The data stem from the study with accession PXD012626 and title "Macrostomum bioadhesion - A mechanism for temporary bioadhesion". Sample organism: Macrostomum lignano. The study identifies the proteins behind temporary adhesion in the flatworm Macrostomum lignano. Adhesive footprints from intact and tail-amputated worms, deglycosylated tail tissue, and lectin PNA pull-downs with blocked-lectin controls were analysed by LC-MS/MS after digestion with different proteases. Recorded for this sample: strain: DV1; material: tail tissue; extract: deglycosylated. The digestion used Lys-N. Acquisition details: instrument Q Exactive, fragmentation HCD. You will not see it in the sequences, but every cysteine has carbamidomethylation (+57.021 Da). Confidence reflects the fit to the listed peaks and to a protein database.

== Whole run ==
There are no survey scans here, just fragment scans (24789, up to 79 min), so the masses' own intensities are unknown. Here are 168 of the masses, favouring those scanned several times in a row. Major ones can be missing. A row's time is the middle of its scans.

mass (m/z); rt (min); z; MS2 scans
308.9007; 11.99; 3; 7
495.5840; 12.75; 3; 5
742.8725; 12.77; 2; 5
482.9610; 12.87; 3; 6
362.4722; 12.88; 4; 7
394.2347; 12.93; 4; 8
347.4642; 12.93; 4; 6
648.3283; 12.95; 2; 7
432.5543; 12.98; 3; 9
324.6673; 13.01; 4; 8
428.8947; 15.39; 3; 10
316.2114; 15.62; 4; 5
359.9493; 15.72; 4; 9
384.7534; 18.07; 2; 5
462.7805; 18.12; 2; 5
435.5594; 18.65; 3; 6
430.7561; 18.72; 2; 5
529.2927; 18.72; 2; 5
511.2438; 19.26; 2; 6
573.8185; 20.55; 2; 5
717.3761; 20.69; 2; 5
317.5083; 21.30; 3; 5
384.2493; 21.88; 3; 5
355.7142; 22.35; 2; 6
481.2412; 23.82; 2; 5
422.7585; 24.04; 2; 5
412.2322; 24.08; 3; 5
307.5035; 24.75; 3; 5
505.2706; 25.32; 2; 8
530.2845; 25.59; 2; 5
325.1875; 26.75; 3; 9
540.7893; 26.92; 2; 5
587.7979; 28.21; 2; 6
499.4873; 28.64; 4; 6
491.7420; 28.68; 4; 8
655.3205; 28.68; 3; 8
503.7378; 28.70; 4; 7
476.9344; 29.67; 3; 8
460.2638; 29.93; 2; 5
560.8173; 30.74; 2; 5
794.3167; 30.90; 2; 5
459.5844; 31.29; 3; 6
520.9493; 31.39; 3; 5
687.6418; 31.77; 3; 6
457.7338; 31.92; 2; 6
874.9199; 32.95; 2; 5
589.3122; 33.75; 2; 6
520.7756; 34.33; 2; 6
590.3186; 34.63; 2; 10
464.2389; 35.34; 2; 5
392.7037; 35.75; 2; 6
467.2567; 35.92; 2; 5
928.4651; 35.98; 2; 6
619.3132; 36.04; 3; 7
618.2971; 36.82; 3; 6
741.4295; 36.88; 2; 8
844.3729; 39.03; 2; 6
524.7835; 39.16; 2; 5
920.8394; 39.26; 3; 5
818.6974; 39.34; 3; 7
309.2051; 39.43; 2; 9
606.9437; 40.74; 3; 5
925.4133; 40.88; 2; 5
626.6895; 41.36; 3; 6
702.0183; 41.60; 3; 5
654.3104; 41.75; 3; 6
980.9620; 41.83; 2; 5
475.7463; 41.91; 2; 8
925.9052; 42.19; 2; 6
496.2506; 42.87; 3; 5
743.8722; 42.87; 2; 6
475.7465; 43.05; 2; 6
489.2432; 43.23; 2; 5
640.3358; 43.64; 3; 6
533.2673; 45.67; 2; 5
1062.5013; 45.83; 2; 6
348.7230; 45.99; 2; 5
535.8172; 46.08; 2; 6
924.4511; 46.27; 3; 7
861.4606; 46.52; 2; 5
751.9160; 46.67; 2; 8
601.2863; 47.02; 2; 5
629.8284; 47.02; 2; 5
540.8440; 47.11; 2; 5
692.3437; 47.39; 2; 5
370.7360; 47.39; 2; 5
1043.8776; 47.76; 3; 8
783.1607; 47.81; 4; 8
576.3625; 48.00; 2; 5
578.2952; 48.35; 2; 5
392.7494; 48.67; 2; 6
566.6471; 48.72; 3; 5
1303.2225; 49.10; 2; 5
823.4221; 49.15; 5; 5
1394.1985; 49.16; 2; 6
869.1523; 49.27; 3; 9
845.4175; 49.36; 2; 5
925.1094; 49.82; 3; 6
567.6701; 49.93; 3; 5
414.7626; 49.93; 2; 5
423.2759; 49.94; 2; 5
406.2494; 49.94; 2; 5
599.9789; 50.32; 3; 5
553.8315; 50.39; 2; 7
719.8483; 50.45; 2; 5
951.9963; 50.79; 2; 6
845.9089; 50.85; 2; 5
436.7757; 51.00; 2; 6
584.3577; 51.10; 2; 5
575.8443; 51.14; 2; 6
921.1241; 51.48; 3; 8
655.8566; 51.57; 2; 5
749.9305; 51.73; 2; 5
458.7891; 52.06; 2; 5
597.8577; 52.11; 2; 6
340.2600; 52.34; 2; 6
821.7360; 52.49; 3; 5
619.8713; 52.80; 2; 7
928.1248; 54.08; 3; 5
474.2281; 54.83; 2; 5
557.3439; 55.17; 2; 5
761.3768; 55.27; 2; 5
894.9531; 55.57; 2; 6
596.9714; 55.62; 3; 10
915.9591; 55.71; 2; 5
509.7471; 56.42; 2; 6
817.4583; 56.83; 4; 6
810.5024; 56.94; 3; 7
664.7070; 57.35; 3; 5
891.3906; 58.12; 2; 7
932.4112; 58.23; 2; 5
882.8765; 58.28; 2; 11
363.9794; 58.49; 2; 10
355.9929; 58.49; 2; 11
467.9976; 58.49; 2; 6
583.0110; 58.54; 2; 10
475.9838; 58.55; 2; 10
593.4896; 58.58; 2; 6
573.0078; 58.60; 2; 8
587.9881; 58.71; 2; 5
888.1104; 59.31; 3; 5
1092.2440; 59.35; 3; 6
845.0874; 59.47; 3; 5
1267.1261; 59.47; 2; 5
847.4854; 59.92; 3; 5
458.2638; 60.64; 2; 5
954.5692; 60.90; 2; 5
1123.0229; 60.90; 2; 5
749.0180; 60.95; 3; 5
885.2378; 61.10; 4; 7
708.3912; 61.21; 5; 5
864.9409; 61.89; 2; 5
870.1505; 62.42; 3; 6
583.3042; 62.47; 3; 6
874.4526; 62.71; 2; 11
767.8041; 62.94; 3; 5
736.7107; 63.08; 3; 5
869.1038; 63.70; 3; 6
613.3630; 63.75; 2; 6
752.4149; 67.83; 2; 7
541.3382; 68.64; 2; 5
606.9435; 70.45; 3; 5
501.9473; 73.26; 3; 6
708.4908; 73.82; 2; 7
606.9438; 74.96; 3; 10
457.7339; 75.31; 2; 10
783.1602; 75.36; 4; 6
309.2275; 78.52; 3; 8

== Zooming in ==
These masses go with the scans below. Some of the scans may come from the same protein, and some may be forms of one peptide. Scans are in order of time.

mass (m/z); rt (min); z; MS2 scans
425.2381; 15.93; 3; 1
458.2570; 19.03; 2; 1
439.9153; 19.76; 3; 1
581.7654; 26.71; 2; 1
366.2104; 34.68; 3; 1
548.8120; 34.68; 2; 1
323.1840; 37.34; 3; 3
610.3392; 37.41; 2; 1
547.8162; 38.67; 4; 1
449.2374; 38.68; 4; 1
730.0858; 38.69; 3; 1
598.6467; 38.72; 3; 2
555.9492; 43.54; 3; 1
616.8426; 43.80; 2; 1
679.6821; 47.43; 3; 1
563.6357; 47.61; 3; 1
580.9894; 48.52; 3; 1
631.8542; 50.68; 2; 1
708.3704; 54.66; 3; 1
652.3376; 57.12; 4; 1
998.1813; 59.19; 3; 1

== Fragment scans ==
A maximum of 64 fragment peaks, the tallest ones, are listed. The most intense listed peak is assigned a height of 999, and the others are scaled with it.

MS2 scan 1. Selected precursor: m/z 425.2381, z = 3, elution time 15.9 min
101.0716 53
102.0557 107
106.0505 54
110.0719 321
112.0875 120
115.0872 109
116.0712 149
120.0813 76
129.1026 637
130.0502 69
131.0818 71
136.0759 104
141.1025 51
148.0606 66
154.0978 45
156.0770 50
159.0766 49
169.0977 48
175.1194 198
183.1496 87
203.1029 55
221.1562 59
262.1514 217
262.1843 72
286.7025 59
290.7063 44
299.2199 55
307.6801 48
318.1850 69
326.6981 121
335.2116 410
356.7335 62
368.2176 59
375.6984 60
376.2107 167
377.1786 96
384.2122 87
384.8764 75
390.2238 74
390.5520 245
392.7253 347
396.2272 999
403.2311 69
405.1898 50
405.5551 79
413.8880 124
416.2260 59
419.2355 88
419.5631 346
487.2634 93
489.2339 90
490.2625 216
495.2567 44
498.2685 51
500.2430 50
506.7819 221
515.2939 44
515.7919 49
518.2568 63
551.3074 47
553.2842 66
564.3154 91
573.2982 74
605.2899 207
Interpretation: KRRLDDLDRS
Conf.: 99%
Identified fragments:
m/z 106.05: y1
m/z 262.15: y2
m/z 377.18: y3
m/z 490.26: y4
m/z 605.29: y5
m/z 495.26: y8(2+)
m/z 221.16: b3(2+)
m/z 335.21: b5(2+)
m/z 392.73: b6(2+)
m/z 506.78: b8(2+)
m/z 326.70: b5-NH3(2+)
m/z 384.21: b6-NH3(2+)
m/z 498.27: b8-NH3(2+)
m/z 419.24: precursor-H2O(3+)
m/z 419.56: precursor-NH3(3+)
m/z 112.09: imm(R-NH3)

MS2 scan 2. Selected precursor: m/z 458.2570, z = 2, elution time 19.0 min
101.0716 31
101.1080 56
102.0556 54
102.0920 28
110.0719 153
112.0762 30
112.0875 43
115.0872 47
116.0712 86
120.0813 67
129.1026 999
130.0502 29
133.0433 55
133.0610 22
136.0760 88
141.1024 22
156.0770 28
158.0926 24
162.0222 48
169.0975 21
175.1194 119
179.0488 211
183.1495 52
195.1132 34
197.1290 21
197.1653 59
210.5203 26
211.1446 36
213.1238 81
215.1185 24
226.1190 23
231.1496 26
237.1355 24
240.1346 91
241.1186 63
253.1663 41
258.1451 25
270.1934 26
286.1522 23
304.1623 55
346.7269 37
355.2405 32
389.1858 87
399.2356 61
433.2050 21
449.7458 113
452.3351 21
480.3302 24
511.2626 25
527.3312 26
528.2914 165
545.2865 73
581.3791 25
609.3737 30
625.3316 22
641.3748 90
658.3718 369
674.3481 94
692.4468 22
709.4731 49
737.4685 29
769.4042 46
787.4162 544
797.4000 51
Interpretation: KEIRPIC
Conf.: 99%
Identified fragments:
m/z 179.05: y1
m/z 389.19: y3
m/z 545.29: y4
m/z 658.37: y5
m/z 787.42: y6
m/z 258.15: b2
m/z 527.33: b4
m/z 737.47: b6
m/z 769.40: y6-H2O
m/z 240.13: b2-H2O
m/z 241.12: b2-NH3
m/z 101.11: a1
m/z 709.47: a6
m/z 449.75: precursor-NH3(2+)
m/z 399.24: int(EIR)
m/z 480.33: int(IRPI)
m/z 102.06: imm(E)
m/z 112.09: imm(R-NH3)
m/z 133.04: imm(C(cam))

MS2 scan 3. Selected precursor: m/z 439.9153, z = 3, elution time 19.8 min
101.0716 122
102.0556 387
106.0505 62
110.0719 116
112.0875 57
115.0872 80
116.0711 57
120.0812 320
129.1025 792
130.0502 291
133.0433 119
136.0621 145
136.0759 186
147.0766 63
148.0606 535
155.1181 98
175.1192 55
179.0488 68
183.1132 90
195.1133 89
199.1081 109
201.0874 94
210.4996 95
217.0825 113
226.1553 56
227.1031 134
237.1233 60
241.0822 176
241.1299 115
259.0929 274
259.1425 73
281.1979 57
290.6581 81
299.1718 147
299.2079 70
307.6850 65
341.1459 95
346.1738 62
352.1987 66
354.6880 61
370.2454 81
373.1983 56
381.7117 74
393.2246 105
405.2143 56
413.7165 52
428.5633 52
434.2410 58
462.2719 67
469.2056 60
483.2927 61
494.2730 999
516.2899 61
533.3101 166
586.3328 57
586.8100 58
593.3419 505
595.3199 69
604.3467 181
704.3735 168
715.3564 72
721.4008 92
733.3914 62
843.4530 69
Interpretation: KKPENQVTRFA
Conf.: 99%
Identified fragments:
m/z 237.12: y2
m/z 393.22: y3
m/z 494.27: y4
m/z 593.34: y5
m/z 721.40: y6
m/z 595.32: y10(2+)
m/z 129.10: b2(2+)
m/z 483.29: b4
m/z 299.17: b5(2+)
m/z 704.37: y6-NH3
m/z 352.20: y6-H2O(2+)
m/z 586.81: y10-NH3(2+)
m/z 290.66: b5-NH3(2+)
m/z 354.69: b6-NH3(2+)
m/z 434.24: precursor-NH3(3+)
m/z 199.11: int(PE-CO)
m/z 226.16: int(KP)
m/z 227.10: int(PE)
m/z 341.15: int(PEN)
m/z 469.21: int(PENQ)
m/z 101.07: imm(Q)
m/z 102.06: imm(E)
m/z 112.09: imm(R-NH3)
m/z 120.08: imm(F)
Probably co-isolated: KAVYAAEE (2+), giving y1 148.06, b3 299.21, b4 462.27, b5 533.31, b6 604.35, b7 733.39

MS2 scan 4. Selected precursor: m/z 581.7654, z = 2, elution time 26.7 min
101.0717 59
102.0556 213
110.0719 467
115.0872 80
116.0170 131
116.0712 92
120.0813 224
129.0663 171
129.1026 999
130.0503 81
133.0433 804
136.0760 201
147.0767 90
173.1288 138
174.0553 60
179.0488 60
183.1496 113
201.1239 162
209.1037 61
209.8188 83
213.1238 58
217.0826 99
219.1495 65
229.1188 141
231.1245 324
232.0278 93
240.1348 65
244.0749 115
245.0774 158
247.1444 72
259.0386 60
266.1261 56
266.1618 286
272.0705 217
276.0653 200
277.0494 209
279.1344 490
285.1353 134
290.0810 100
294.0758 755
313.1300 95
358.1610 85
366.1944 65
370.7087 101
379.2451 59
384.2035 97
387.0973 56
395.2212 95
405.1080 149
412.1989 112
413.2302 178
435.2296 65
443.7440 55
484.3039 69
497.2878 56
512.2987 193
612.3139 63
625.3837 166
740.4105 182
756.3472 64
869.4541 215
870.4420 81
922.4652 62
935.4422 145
Interpretation: KHFVLDECD
Conf.: 99%
Identified fragments:
m/z 294.08: y2
m/z 266.16: b2
m/z 413.23: b3
m/z 512.30: b4
m/z 625.38: b5
m/z 740.41: b6
m/z 370.71: b6(2+)
m/z 869.45: b7
m/z 435.23: b7(2+)
m/z 276.07: y2-H2O
m/z 405.11: y3-H2O
m/z 395.22: b3-H2O
m/z 484.30: a4
m/z 358.16: int(LDE)
m/z 384.20: int(HFV)
m/z 497.29: int(HFVL)
m/z 102.06: imm(E)
m/z 110.07: imm(H)
m/z 120.08: imm(F)
m/z 133.04: imm(C(cam))

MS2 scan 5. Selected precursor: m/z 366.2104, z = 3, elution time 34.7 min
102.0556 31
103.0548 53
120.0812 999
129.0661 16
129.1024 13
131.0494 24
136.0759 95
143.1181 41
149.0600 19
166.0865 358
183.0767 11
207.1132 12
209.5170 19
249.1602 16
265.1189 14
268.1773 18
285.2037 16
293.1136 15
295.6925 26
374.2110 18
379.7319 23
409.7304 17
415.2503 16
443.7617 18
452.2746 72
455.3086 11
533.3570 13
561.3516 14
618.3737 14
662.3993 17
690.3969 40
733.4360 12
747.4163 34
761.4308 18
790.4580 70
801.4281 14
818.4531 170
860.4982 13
Interpretation: KRIYEAGLF
Conf.: 99%
Identified fragments:
m/z 166.09: y1
m/z 285.20: b2
m/z 561.35: b4
m/z 690.40: b5
m/z 761.43: b6
m/z 818.45: b7
m/z 409.73: b7(2+)
m/z 268.18: b2-NH3
m/z 801.43: b7-NH3
m/z 533.36: a4
m/z 662.40: a5
m/z 733.44: a6
m/z 790.46: a7
m/z 129.07: int(AG)
m/z 265.12: int(YE-CO)
m/z 293.11: int(YE)
m/z 102.06: imm(E)
m/z 120.08: imm(F)
m/z 136.08: imm(Y)

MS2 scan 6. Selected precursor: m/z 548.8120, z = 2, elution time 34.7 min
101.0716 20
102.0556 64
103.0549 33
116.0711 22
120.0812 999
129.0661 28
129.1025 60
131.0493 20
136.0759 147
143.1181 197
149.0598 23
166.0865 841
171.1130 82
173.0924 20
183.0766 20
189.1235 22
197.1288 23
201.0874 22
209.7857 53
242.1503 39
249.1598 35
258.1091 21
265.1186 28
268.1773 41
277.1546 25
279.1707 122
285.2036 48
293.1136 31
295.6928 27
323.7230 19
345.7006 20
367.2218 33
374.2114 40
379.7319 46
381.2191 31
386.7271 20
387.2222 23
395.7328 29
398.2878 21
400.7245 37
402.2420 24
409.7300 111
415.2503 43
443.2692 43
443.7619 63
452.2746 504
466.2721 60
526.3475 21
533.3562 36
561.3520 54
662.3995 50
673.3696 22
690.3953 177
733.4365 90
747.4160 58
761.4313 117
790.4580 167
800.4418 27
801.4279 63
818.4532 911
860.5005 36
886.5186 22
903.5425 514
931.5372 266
Same neutral mass as scan 5, at another charge and at about the same time. The peaks in common include that scan's b2, b4, b5, b6, b7, b7(2+) and y1.
Interpretation: KRIYEAGLF
Conf.: 99%
Identified fragments:
m/z 166.09: y1
m/z 279.17: y2
m/z 285.20: b2
m/z 398.29: b3
m/z 561.35: b4
m/z 690.40: b5
m/z 345.70: b5(2+)
m/z 761.43: b6
m/z 381.22: b6(2+)
m/z 818.45: b7
m/z 409.73: b7(2+)
m/z 931.54: b8
m/z 466.27: b8(2+)
m/z 268.18: b2-NH3
m/z 673.37: b5-NH3
m/z 800.44: b7-H2O
m/z 801.43: b7-NH3
m/z 400.72: b7-H2O(2+)
m/z 533.36: a4
m/z 662.40: a5
m/z 733.44: a6
m/z 790.46: a7
m/z 903.54: a8
m/z 101.07: int(AG-CO)
m/z 129.07: int(AG)
m/z 143.12: int(GL-CO)
m/z 171.11: int(GL)
m/z 173.09: int(EA-CO)
m/z 183.08: int(EA-H2O)
m/z 201.09: int(EA)
m/z 242.15: int(AGL)
m/z 249.16: int(IY-CO)
m/z 258.11: int(EAG)
m/z 265.12: int(YE-CO)
m/z 277.15: int(IY)
m/z 293.11: int(YE)
m/z 102.06: imm(E)
m/z 120.08: imm(F)
m/z 136.08: imm(Y)

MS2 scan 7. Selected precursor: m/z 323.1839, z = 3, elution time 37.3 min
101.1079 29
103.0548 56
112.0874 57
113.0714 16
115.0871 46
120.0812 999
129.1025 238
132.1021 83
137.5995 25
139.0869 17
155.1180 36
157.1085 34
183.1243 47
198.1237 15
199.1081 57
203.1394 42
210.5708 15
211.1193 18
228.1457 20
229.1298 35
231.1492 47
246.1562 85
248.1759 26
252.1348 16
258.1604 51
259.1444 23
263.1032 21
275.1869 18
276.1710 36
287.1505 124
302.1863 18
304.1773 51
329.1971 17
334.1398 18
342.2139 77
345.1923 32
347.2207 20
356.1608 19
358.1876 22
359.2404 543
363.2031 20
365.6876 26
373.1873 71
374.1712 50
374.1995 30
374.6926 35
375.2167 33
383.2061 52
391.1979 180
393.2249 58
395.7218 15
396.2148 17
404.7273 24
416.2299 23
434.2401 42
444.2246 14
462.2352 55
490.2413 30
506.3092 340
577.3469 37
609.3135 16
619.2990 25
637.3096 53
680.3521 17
Interpretation: no confident match

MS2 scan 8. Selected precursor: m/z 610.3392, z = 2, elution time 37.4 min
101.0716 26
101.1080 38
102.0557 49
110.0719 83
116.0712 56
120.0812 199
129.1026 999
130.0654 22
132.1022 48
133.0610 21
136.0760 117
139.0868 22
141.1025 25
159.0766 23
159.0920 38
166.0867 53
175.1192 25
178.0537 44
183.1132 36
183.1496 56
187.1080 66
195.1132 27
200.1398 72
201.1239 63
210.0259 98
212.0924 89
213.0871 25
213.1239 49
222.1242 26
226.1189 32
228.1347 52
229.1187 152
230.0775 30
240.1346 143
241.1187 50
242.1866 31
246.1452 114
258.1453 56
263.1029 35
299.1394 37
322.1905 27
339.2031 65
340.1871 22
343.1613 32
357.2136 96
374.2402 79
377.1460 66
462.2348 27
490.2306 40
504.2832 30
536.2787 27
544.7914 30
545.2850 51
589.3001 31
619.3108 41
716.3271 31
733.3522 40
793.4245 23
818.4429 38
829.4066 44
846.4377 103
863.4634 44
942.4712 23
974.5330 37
Interpretation: KEVFDNLKNL
Conf.: 99%
Identified fragments:
m/z 132.10: y1
m/z 246.15: y2
m/z 374.24: y3
m/z 863.46: y7
m/z 258.15: b2
m/z 357.21: b3
m/z 504.28: b4
m/z 619.31: b5
m/z 733.35: b6
m/z 846.44: b7
m/z 974.53: b8
m/z 544.79: b9(2+)
m/z 228.13: y2-H2O
m/z 229.12: y2-NH3
m/z 240.13: b2-H2O
m/z 241.12: b2-NH3
m/z 339.20: b3-H2O
m/z 340.19: b3-NH3
m/z 716.33: b6-NH3
m/z 829.41: b7-NH3
m/z 536.28: b9-NH3(2+)
m/z 101.11: a1
m/z 818.44: a7
m/z 343.16: int(DNL)
m/z 377.15: int(FDN)
m/z 490.23: int(FDNL)
m/z 102.06: imm(E)
m/z 120.08: imm(F)

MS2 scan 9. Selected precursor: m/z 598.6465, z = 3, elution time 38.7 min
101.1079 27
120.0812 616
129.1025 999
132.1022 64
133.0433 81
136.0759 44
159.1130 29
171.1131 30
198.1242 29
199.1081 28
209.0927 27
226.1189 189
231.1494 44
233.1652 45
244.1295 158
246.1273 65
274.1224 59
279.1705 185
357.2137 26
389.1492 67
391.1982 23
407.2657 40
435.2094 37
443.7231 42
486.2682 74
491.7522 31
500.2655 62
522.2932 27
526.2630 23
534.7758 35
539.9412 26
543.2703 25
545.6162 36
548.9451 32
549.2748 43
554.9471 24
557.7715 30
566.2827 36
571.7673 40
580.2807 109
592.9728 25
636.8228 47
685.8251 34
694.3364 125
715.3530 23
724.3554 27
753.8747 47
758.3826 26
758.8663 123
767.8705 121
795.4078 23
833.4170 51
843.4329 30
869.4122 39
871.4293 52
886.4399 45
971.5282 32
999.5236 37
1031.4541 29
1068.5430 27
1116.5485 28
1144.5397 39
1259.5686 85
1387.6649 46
Interpretation: KSVDREGNICIDKFI
Conf.: 99%
Identified fragments:
m/z 132.10: y1
m/z 279.17: y2
m/z 407.27: y3
m/z 522.29: y4
m/z 795.41: y6
m/z 833.42: y14(2+)
m/z 886.44: b8
m/z 443.72: b8(2+)
m/z 999.52: b9
m/z 500.27: b9(2+)
m/z 580.28: b10(2+)
m/z 636.82: b11(2+)
m/z 1387.66: b12
m/z 694.34: b12(2+)
m/z 758.38: b13(2+)
m/z 198.12: b2-H2O
m/z 199.11: b2-NH3
m/z 869.41: b8-NH3
m/z 435.21: b8-NH3(2+)
m/z 491.75: b9-NH3(2+)
m/z 571.77: b10-NH3(2+)
m/z 685.83: b12-NH3(2+)
m/z 101.11: a1
m/z 971.53: a9
m/z 592.97: precursor-NH3(3+)
m/z 357.21: int(IDK)
m/z 389.15: int(CID)
m/z 391.20: int(DKF)
m/z 120.08: imm(F)
m/z 133.04: imm(C(cam))

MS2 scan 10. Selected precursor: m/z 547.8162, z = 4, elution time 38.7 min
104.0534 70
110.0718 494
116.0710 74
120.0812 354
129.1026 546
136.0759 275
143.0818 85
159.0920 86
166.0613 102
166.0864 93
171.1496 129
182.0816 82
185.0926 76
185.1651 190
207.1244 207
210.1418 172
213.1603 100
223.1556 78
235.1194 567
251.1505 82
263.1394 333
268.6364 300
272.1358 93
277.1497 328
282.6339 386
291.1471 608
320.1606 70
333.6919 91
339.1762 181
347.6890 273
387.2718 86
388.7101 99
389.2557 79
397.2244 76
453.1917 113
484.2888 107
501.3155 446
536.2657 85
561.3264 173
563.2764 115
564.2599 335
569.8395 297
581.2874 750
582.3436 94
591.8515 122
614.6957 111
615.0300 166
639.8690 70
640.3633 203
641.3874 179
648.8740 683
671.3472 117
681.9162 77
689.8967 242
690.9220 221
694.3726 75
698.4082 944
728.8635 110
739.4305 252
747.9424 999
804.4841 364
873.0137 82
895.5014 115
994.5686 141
Interpretation: KSMPHIVVGTPGRVLDLVRN
Conf.: 90%
Identified fragments:
m/z 501.32: y4
m/z 569.84: y10(2+)
m/z 648.87: y12(2+)
m/z 698.41: y13(2+)
m/z 747.94: y14(2+)
m/z 804.48: y15(2+)
m/z 873.01: y16(2+)
m/z 582.34: y16(3+)
m/z 614.70: y17(3+)
m/z 581.29: b5
m/z 291.15: b5(2+)
m/z 694.37: b6
m/z 347.69: b6(2+)
m/z 397.22: b7(2+)
m/z 272.14: y2-NH3
m/z 484.29: y4-NH3
m/z 561.33: y10-NH3(2+)
m/z 639.87: y12-H2O(2+)
m/z 640.36: y12-NH3(2+)
m/z 689.90: y13-NH3(2+)
m/z 739.43: y14-NH3(2+)
m/z 563.28: b5-H2O
m/z 564.26: b5-NH3
m/z 282.63: b5-NH3(2+)
m/z 339.18: b6-NH3(2+)
m/z 388.71: b7-NH3(2+)
m/z 185.17: int(IV-CO)
m/z 207.12: int(PH-CO)
m/z 213.16: int(IV)
m/z 223.16: int(HI-CO)
m/z 235.12: int(PH)
m/z 251.15: int(HI)
m/z 453.19: int(SMPH)
m/z 104.05: imm(M)
m/z 110.07: imm(H)
m/z 615.03: y17(3+)+i

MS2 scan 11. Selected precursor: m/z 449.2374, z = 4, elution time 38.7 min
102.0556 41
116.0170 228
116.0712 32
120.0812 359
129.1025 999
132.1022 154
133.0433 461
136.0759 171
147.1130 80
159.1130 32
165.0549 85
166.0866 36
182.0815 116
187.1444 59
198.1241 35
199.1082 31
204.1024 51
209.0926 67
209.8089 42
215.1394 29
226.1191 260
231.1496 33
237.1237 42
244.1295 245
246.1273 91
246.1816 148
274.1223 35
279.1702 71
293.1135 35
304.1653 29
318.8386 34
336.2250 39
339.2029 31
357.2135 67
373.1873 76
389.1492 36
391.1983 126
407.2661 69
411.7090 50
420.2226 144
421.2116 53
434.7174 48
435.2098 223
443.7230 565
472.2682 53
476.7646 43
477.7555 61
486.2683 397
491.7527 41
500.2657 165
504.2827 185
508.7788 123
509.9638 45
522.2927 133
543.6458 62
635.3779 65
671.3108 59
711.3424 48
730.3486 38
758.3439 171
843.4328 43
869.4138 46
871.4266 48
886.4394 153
Same neutral mass as scan 9, at another charge and at about the same time. The peaks in common include that scan's b8, b8(2+), b9(2+), y1, y2, y3 and y4.
Interpretation: KSVDREGNICIDKFI
Conf.: 99%
Identified fragments:
m/z 132.10: y1
m/z 279.17: y2
m/z 407.27: y3
m/z 522.29: y4
m/z 635.38: y5
m/z 886.44: b8
m/z 443.72: b8(2+)
m/z 500.27: b9(2+)
m/z 504.28: y4-H2O
m/z 198.12: b2-H2O
m/z 199.11: b2-NH3
m/z 869.41: b8-NH3
m/z 434.72: b8-H2O(2+)
m/z 435.21: b8-NH3(2+)
m/z 491.75: b9-NH3(2+)
m/z 357.21: int(IDK)
m/z 389.15: int(CID)
m/z 391.20: int(DKF)
m/z 102.06: imm(E)
m/z 120.08: imm(F)
m/z 133.04: imm(C(cam))

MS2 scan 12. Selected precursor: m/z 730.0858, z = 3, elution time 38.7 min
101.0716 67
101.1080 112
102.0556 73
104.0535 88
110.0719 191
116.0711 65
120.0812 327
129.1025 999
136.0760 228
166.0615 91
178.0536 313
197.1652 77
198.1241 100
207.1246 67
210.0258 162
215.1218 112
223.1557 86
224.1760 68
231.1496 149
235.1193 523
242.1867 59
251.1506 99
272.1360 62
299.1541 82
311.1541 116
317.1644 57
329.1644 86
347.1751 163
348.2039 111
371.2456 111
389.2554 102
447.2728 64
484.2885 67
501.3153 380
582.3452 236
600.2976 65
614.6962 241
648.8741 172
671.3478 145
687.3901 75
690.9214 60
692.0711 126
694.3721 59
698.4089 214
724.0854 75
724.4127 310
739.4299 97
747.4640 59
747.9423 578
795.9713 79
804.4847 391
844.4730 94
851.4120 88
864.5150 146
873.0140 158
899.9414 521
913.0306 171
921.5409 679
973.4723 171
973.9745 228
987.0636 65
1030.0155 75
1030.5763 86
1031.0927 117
The same neutral mass as scan 10, in a different charge state and at about the same time. Shared peaks include that scan's b6, y4, y12(2+), y13(2+), y14(2+), y15(2+), y16(2+) and y17(3+).
Interpretation: KSMPHIVVGTPGRVLDLVRN
Conf.: 90%
Identified fragments:
m/z 501.32: y4
m/z 648.87: y12(2+)
m/z 698.41: y13(2+)
m/z 747.94: y14(2+)
m/z 804.48: y15(2+)
m/z 873.01: y16(2+)
m/z 921.54: y17(2+)
m/z 614.70: y17(3+)
m/z 987.06: y18(2+)
m/z 1030.58: y19(2+)
m/z 687.39: y19(3+)
m/z 347.18: b3
m/z 694.37: b6
m/z 844.47: b16(2+)
m/z 272.14: y2-NH3
m/z 484.29: y4-NH3
m/z 739.43: y14-NH3(2+)
m/z 795.97: y15-NH3(2+)
m/z 913.03: y17-NH3(2+)
m/z 198.12: b2-H2O
m/z 329.16: b3-H2O
m/z 101.11: a1
m/z 724.09: precursor-H2O(3+)
m/z 724.41: precursor-NH3(3+)
m/z 207.12: int(PH-CO)
m/z 223.16: int(HI-CO)
m/z 235.12: int(PH)
m/z 251.15: int(HI)
m/z 348.20: int(PHI)
m/z 447.27: int(PHIV)
m/z 104.05: imm(M)
m/z 110.07: imm(H)

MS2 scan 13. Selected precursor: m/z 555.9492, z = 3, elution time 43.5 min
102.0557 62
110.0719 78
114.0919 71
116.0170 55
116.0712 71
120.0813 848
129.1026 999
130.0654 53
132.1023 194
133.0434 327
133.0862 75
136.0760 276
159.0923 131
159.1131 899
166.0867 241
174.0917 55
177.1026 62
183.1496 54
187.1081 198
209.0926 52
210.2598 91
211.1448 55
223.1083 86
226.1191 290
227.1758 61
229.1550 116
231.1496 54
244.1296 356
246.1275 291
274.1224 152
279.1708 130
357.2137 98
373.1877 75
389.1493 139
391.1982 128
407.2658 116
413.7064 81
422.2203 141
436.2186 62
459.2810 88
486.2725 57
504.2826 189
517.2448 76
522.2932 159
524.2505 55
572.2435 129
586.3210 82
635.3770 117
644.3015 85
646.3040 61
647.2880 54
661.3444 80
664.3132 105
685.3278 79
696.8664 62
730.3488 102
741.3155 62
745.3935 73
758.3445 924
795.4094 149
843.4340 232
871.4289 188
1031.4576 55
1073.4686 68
Against scan 9, this peptide measures about 128.09 Da lighter. Shared peaks include that scan's y1, y2, y3, y4 and y6. Moved by the same mass, divided by the ion's charge: scan 9's b8 to 758.34 (b7 here), b9 to 871.43 (b8 here), b9(2+) to 436.22 (b8(2+) here).
Interpretation: SVDREGNICIDKFI
Conf.: 99%
Identified fragments:
m/z 132.10: y1
m/z 279.17: y2
m/z 407.27: y3
m/z 522.29: y4
m/z 635.38: y5
m/z 795.41: y6
m/z 187.11: b2
m/z 644.30: b6
m/z 758.34: b7
m/z 871.43: b8
m/z 436.22: b8(2+)
m/z 1031.46: b9
m/z 114.09: y1-H2O
m/z 504.28: y4-H2O
m/z 741.32: b7-NH3
m/z 685.33: b12-H2O(2+)
m/z 159.11: a2
m/z 730.35: a7
m/z 843.43: a8
m/z 244.13: int(DK)
m/z 246.13: int(IC-CO)
m/z 274.12: int(IC)
m/z 357.21: int(IDK)
m/z 389.15: int(CID)
m/z 391.20: int(DKF)
m/z 517.24: int(CIDK)
m/z 102.06: imm(E)
m/z 120.08: imm(F)
m/z 133.04: imm(C(cam))

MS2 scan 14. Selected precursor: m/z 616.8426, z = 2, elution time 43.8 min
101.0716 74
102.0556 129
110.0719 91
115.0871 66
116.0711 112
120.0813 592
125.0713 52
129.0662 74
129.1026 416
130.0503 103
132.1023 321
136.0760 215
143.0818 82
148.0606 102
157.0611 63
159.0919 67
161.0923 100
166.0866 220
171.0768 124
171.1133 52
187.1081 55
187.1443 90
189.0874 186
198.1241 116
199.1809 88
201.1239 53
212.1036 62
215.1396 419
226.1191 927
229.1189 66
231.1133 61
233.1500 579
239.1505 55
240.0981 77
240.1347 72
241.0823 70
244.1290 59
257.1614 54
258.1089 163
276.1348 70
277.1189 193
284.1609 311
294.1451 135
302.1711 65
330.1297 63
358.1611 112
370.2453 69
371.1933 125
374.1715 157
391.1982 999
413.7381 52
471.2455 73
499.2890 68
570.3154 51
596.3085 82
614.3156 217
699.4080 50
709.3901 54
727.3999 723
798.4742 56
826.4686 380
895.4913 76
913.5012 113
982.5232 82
Interpretation: KQLEDLVSSTL
Conf.: 99%
Identified fragments:
m/z 132.10: y1
m/z 233.15: y2
m/z 257.16: b2
m/z 370.25: b3
m/z 499.29: b4
m/z 614.32: b5
m/z 727.40: b6
m/z 826.47: b7
m/z 413.74: b7(2+)
m/z 913.50: b8
m/z 215.14: y2-H2O
m/z 302.17: y3-H2O
m/z 239.15: b2-H2O
m/z 240.13: b2-NH3
m/z 596.31: b5-H2O
m/z 709.39: b6-H2O
m/z 895.49: b8-H2O
m/z 982.52: b9-H2O
m/z 699.41: a6
m/z 798.47: a7
m/z 358.16: int(LED)
m/z 371.19: int(QLE)
m/z 471.25: int(LEDL)
m/z 101.07: imm(Q)
m/z 102.06: imm(E)

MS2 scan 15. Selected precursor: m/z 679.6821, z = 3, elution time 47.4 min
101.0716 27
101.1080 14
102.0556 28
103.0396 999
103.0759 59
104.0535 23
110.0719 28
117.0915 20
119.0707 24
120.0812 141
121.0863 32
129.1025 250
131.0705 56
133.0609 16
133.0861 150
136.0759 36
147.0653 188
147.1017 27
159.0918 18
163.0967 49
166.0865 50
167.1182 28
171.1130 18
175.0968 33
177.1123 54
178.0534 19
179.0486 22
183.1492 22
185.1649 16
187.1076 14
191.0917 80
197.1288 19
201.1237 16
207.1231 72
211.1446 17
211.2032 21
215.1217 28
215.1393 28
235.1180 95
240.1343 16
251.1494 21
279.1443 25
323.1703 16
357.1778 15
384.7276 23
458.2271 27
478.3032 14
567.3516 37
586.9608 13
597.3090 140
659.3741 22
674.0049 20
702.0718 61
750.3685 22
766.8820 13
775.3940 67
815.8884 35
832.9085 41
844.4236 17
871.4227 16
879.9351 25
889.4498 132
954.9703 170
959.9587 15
Interpretation: KMLDQLDMRRDVQEIF
Conf.: 99%
Identified fragments:
m/z 166.09: y1
m/z 750.37: y6
m/z 597.31: y9(2+)
m/z 775.39: y12(2+)
m/z 832.91: y13(2+)
m/z 889.45: y14(2+)
m/z 954.97: y15(2+)
m/z 844.42: b7
m/z 879.94: b14(2+)
m/z 766.88: y12-NH3(2+)
m/z 871.42: b14-NH3(2+)
m/z 101.11: a1
m/z 674.00: precursor-NH3(3+)
m/z 357.18: int(LDQ)
m/z 101.07: imm(Q)
m/z 102.06: imm(E)
m/z 104.05: imm(M)
m/z 120.08: imm(F)
m/z 121.09: imm(F)+i

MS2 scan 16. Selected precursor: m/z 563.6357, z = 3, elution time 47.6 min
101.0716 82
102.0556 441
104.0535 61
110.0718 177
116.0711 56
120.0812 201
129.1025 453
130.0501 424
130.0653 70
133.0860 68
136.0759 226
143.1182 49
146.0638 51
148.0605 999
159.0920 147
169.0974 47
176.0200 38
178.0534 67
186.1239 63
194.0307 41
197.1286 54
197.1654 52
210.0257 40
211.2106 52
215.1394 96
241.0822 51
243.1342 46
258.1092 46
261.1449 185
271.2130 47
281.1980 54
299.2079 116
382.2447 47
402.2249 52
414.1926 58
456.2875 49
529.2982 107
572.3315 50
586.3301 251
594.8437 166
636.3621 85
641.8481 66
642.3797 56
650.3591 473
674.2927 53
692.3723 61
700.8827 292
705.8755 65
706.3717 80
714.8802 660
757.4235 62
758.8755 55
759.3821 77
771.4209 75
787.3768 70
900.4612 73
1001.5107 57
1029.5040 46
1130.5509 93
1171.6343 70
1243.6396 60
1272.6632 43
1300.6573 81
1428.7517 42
Interpretation: KGITELIRMEQELE
Conf.: 99%
Identified fragments:
m/z 148.06: y1
m/z 261.14: y2
m/z 186.12: b2
m/z 299.21: b3
m/z 529.30: b5
m/z 642.38: b6
m/z 456.29: b8(2+)
m/z 586.33: b10(2+)
m/z 650.36: b11(2+)
m/z 1428.75: b12
m/z 714.88: b12(2+)
m/z 771.42: b13(2+)
m/z 130.05: y1-H2O
m/z 243.13: y2-H2O
m/z 1029.50: y8-H2O
m/z 169.10: b2-NH3
m/z 281.20: b3-H2O
m/z 382.24: b4-H2O
m/z 641.85: b11-NH3(2+)
m/z 705.88: b12-H2O(2+)
m/z 706.37: b12-NH3(2+)
m/z 271.21: a3
m/z 197.13: int(IT-H2O)
m/z 215.14: int(IT)
m/z 258.11: int(EQ)
m/z 101.07: imm(Q)
m/z 102.06: imm(E)
m/z 104.05: imm(M)

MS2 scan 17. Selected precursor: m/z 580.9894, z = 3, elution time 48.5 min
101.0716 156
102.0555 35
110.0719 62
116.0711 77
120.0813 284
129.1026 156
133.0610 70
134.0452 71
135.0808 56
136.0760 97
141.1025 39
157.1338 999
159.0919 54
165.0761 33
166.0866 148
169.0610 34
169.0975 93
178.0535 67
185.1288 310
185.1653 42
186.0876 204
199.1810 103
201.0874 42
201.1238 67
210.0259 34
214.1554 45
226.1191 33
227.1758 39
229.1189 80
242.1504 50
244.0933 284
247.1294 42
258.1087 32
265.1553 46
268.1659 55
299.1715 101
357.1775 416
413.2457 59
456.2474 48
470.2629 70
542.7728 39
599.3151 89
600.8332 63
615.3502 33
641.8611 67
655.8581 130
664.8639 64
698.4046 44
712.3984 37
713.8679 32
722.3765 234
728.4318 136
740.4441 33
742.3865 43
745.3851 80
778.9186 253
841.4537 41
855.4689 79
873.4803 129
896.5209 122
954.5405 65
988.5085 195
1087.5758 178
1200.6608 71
Interpretation: ALIDQLVDKNRDLLD
Conf.: 99%
Identified fragments:
m/z 134.05: y1
m/z 247.13: y2
m/z 745.39: y6
m/z 873.48: y7
m/z 988.51: y8
m/z 1087.58: y9
m/z 1200.66: y10
m/z 600.83: y10(2+)
m/z 664.86: y11(2+)
m/z 722.38: y12(2+)
m/z 778.92: y13(2+)
m/z 185.13: b2
m/z 229.12: y2-H2O
m/z 855.47: y7-H2O
m/z 655.86: y11-H2O(2+)
m/z 713.87: y12-NH3(2+)
m/z 157.13: a2
m/z 199.18: int(LI-CO)
m/z 214.16: int(QL-CO)
m/z 227.18: int(LI)
m/z 242.15: int(QL)
m/z 244.09: int(DQ)
m/z 357.18: int(IDQ)
m/z 456.25: int(DQLV)
m/z 470.26: int(LIDQ)
m/z 101.07: imm(Q)

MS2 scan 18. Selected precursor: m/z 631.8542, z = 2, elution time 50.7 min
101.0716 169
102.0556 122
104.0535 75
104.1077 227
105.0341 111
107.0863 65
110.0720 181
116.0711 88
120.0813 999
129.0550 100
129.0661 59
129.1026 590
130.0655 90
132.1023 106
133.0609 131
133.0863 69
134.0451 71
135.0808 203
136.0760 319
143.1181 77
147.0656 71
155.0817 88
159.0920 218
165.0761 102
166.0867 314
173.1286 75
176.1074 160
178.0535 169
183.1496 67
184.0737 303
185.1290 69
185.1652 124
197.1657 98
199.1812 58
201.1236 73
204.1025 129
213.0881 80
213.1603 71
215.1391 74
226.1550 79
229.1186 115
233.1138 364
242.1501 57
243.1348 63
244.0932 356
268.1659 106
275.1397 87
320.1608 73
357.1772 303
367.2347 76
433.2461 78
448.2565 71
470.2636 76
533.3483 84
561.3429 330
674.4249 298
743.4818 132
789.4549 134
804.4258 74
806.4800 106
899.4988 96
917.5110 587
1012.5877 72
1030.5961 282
Interpretation: KTFALIDQLVD
Conf.: 99%
Identified fragments:
m/z 134.05: y1
m/z 233.11: y2
m/z 448.26: b4
m/z 561.34: b5
m/z 674.42: b6
m/z 789.45: b7
m/z 917.51: b8
m/z 1030.60: b9
m/z 899.50: b8-H2O
m/z 1012.59: b9-H2O
m/z 533.35: a5
m/z 320.16: int(TFA)
m/z 357.18: int(IDQ)
m/z 433.25: int(TFAL)
m/z 470.26: int(LIDQ)
m/z 101.07: imm(Q)
m/z 120.08: imm(F)

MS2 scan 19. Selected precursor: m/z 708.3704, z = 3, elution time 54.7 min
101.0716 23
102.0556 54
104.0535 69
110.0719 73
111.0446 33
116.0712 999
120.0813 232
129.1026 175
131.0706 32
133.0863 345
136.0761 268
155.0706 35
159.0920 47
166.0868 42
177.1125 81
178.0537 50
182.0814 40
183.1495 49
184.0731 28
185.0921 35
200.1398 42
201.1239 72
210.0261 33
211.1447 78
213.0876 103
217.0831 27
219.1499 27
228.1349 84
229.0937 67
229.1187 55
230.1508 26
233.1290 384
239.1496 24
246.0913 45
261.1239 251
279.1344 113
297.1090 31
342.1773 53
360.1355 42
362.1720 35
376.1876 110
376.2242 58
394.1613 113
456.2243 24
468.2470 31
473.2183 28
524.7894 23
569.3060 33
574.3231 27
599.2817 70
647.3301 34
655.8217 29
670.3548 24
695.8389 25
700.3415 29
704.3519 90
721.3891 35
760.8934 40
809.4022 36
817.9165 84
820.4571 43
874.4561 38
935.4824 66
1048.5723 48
Interpretation: KTKSEFVDIMNNLNLPYP
Conf.: 99%
Identified fragments:
m/z 116.07: y1
m/z 279.13: y2
m/z 376.19: y3
m/z 230.15: b2
m/z 574.32: b5
m/z 721.39: b6
m/z 820.46: b7
m/z 935.48: b8
m/z 468.25: b8(2+)
m/z 1048.57: b9
m/z 524.79: b9(2+)
m/z 647.33: b11(2+)
m/z 704.35: b12(2+)
m/z 760.89: b13(2+)
m/z 817.92: b14(2+)
m/z 874.46: b15(2+)
m/z 261.12: y2-H2O
m/z 695.84: b12-NH3(2+)
m/z 809.40: b14-NH3(2+)
m/z 183.15: int(LP-CO)
m/z 200.14: int(NL-CO)
m/z 201.12: int(DI-CO)
m/z 211.14: int(LP)
m/z 217.08: int(SE)
m/z 228.13: int(NL)
m/z 229.09: int(NN)
m/z 229.12: int(DI)
m/z 246.09: int(MN)
m/z 342.18: int(NNL)
m/z 360.14: int(MNN)
m/z 362.17: int(FVD)
m/z 456.22: int(NNLN)
m/z 473.22: int(IMNN)
m/z 102.06: imm(E)
m/z 104.05: imm(M)
m/z 120.08: imm(F)
m/z 136.08: imm(Y)

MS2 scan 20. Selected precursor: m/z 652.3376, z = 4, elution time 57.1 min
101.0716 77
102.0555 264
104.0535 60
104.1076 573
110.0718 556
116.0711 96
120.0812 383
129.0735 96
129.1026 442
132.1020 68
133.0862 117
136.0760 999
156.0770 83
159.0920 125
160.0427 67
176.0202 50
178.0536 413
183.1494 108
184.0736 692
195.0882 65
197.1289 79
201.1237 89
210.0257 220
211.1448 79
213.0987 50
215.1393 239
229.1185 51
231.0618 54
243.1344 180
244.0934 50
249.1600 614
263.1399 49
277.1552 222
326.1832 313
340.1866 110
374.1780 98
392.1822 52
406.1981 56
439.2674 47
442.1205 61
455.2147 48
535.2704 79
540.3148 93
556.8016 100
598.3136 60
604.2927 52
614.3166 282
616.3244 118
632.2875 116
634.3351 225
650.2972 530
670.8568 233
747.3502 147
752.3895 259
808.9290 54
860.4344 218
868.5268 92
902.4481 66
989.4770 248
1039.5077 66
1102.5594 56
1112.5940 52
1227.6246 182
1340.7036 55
Interpretation: KFMQDPLEIYIDDESKLTLHGL isolated at M+1
Conf.: 99%
Identified fragments:
m/z 132.10: y1
m/z 326.18: y3
m/z 439.27: y4
m/z 540.31: y5
m/z 868.53: y8
m/z 1112.59: y10
m/z 556.80: y10(2+)
m/z 1227.62: y11
m/z 614.32: y11(2+)
m/z 1340.70: y12
m/z 670.86: y12(2+)
m/z 752.39: y13(2+)
m/z 808.93: y14(2+)
m/z 535.27: b4
m/z 650.30: b5
m/z 747.35: b6
m/z 374.18: b6(2+)
m/z 860.43: b7
m/z 989.48: b8
m/z 1102.56: b9
m/z 632.29: b5-H2O
m/z 183.15: int(PL-CO)
m/z 195.09: int(HG)
m/z 197.13: int(LT-H2O)
m/z 201.12: int(ID-CO)
m/z 211.14: int(PL)
m/z 215.14: int(LT)
m/z 229.12: int(ID)
m/z 231.06: int(DD)
m/z 243.13: int(LE)
m/z 244.09: int(QD)
m/z 249.16: int(IY-CO)
m/z 277.16: int(IY)
m/z 340.19: int(PLE)
m/z 392.18: int(YID)
m/z 406.20: int(EIY)
m/z 455.21: int(DPLE)
m/z 101.07: imm(Q)
m/z 102.06: imm(E)
m/z 104.05: imm(M)
m/z 110.07: imm(H)
m/z 120.08: imm(F)
m/z 136.08: imm(Y)

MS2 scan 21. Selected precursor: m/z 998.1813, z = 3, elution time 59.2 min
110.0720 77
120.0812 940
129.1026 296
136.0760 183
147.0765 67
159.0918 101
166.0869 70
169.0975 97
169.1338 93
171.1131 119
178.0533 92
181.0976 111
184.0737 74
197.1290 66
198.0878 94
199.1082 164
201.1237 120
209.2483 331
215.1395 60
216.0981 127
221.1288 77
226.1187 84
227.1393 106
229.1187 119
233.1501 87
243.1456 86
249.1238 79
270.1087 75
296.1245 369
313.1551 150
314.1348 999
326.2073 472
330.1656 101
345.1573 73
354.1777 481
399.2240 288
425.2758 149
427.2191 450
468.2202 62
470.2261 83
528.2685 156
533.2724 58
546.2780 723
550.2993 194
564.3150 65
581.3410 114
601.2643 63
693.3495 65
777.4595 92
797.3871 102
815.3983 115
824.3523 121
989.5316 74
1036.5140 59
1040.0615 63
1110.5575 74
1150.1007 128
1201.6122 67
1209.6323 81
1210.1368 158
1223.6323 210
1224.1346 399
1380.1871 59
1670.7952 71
Interpretation: KVPAGQPVPGDVVWRLYDTYGFPTDLT isolated at M+1
Conf.: 90%
Identified fragments:
m/z 233.15: y2
m/z 546.28: y5
m/z 693.35: y6
m/z 581.34: b6
m/z 777.46: b8
m/z 989.53: b18(2+)
m/z 1040.06: b19(2+)
m/z 1150.10: b21(2+)
m/z 1223.63: b22(2+)
m/z 1380.19: b25(2+)
m/z 215.14: y2-H2O
m/z 330.17: y3-H2O
m/z 528.27: y5-H2O
m/z 564.32: b6-NH3
m/z 226.12: int(PAG)
m/z 270.11: int(PGD)
m/z 296.12: int(PTD-H2O)
m/z 314.13: int(PTD)
m/z 354.18: int(PAGQ)
m/z 427.22: int(PTDL)
m/z 550.30: int(PAGQPV)
m/z 120.08: imm(F)
m/z 136.08: imm(Y)
m/z 159.09: imm(W)
m/z 1224.13: b22(2+)+i

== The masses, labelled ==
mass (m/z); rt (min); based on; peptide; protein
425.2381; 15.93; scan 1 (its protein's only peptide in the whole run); KRRLDDLDRS; Alanine--tRNA ligase (A0A1I8HDX4) (rests on one peptide)
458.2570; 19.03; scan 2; KEIRPIC; RNA helicase (A0A1I8G6U9)
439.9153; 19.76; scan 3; KKPENQVTRFA; Uncharacterized protein (A0A267ERX2)
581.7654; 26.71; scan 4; KHFVLDECD; RNA helicase (A0A1I8G6U9)
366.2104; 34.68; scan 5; KRIYEAGLF; Uncharacterized protein (A0A267EHS0)
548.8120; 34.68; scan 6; KRIYEAGLF; Uncharacterized protein (A0A267EHS0)
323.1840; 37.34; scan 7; unassigned; -
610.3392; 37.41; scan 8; KEVFDNLKNL; Arginine kinase (A0A1I8GDQ9)
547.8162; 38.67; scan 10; KSMPHIVVGTPGRVLDLVRN; RNA helicase (A0A1I8G6U9)
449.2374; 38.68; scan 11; KSVDREGNICIDKFI; Uncharacterized protein (A0A267EHS0)
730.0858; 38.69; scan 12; KSMPHIVVGTPGRVLDLVRN; RNA helicase (A0A1I8G6U9)
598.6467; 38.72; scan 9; KSVDREGNICIDKFI; Uncharacterized protein (A0A267EHS0)
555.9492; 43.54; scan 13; SVDREGNICIDKFI; Uncharacterized protein (A0A267EHS0)
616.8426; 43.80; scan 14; KQLEDLVSSTL; Arginine kinase (A0A1I8GDQ9)
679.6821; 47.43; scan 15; KMLDQLDMRRDVQEIF; RNA helicase (A0A1I8G6U9)
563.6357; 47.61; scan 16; KGITELIRMEQELE; Arginine kinase (A0A1I8GDQ9)
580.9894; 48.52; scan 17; ALIDQLVDKNRDLLD; Uncharacterized protein (A0A267ERX2)
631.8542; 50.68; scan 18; KTFALIDQLVD; Uncharacterized protein (A0A267ERX2)
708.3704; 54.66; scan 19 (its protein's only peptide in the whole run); KTKSEFVDIMNNLNLPYP; Uncharacterized protein (A0A267G938) (rests on one peptide)
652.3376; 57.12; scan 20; KFMQDPLEIYIDDESKLTLHGL isolated at M+1; RNA helicase (A0A1I8G6U9)
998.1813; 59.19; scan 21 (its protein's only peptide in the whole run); KVPAGQPVPGDVVWRLYDTYGFPTDLT isolated at M+1; Alanine--tRNA ligase (A0A1I8HDX4) (rests on one peptide)

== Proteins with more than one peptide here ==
- Scans 1 and 21: 2 peptides of Alanine--tRNA ligase (A0A1I8HDX4). These scans cover residues 400-426 and 830-839 of its 977 residues.
- Scans 2, 4, 10, 12, 15 and 20: 5 peptides of RNA helicase (A0A1I8G6U9). These scans cover residues 169-188, 197-221, 239-245 and 247-268 of its 433 residues.
- Scans 3, 17 and 18: 3 peptides of Uncharacterized protein (BOX15_Mlig018311g2, A0A267ERX2). These scans cover residues 20-37 and 336-346 of its 395 residues.
- Scans 5, 6, 9, 11 and 13: 3 peptides of Uncharacterized protein (BOX15_Mlig014697g1, A0A267EHS0). These scans cover residues 66-89 of its 89 residues.
- Scans 8, 14 and 16: 3 peptides of Arginine kinase (A0A1I8GDQ9). These scans cover residues 42-51, 156-166 and 355-368 of its 370 residues.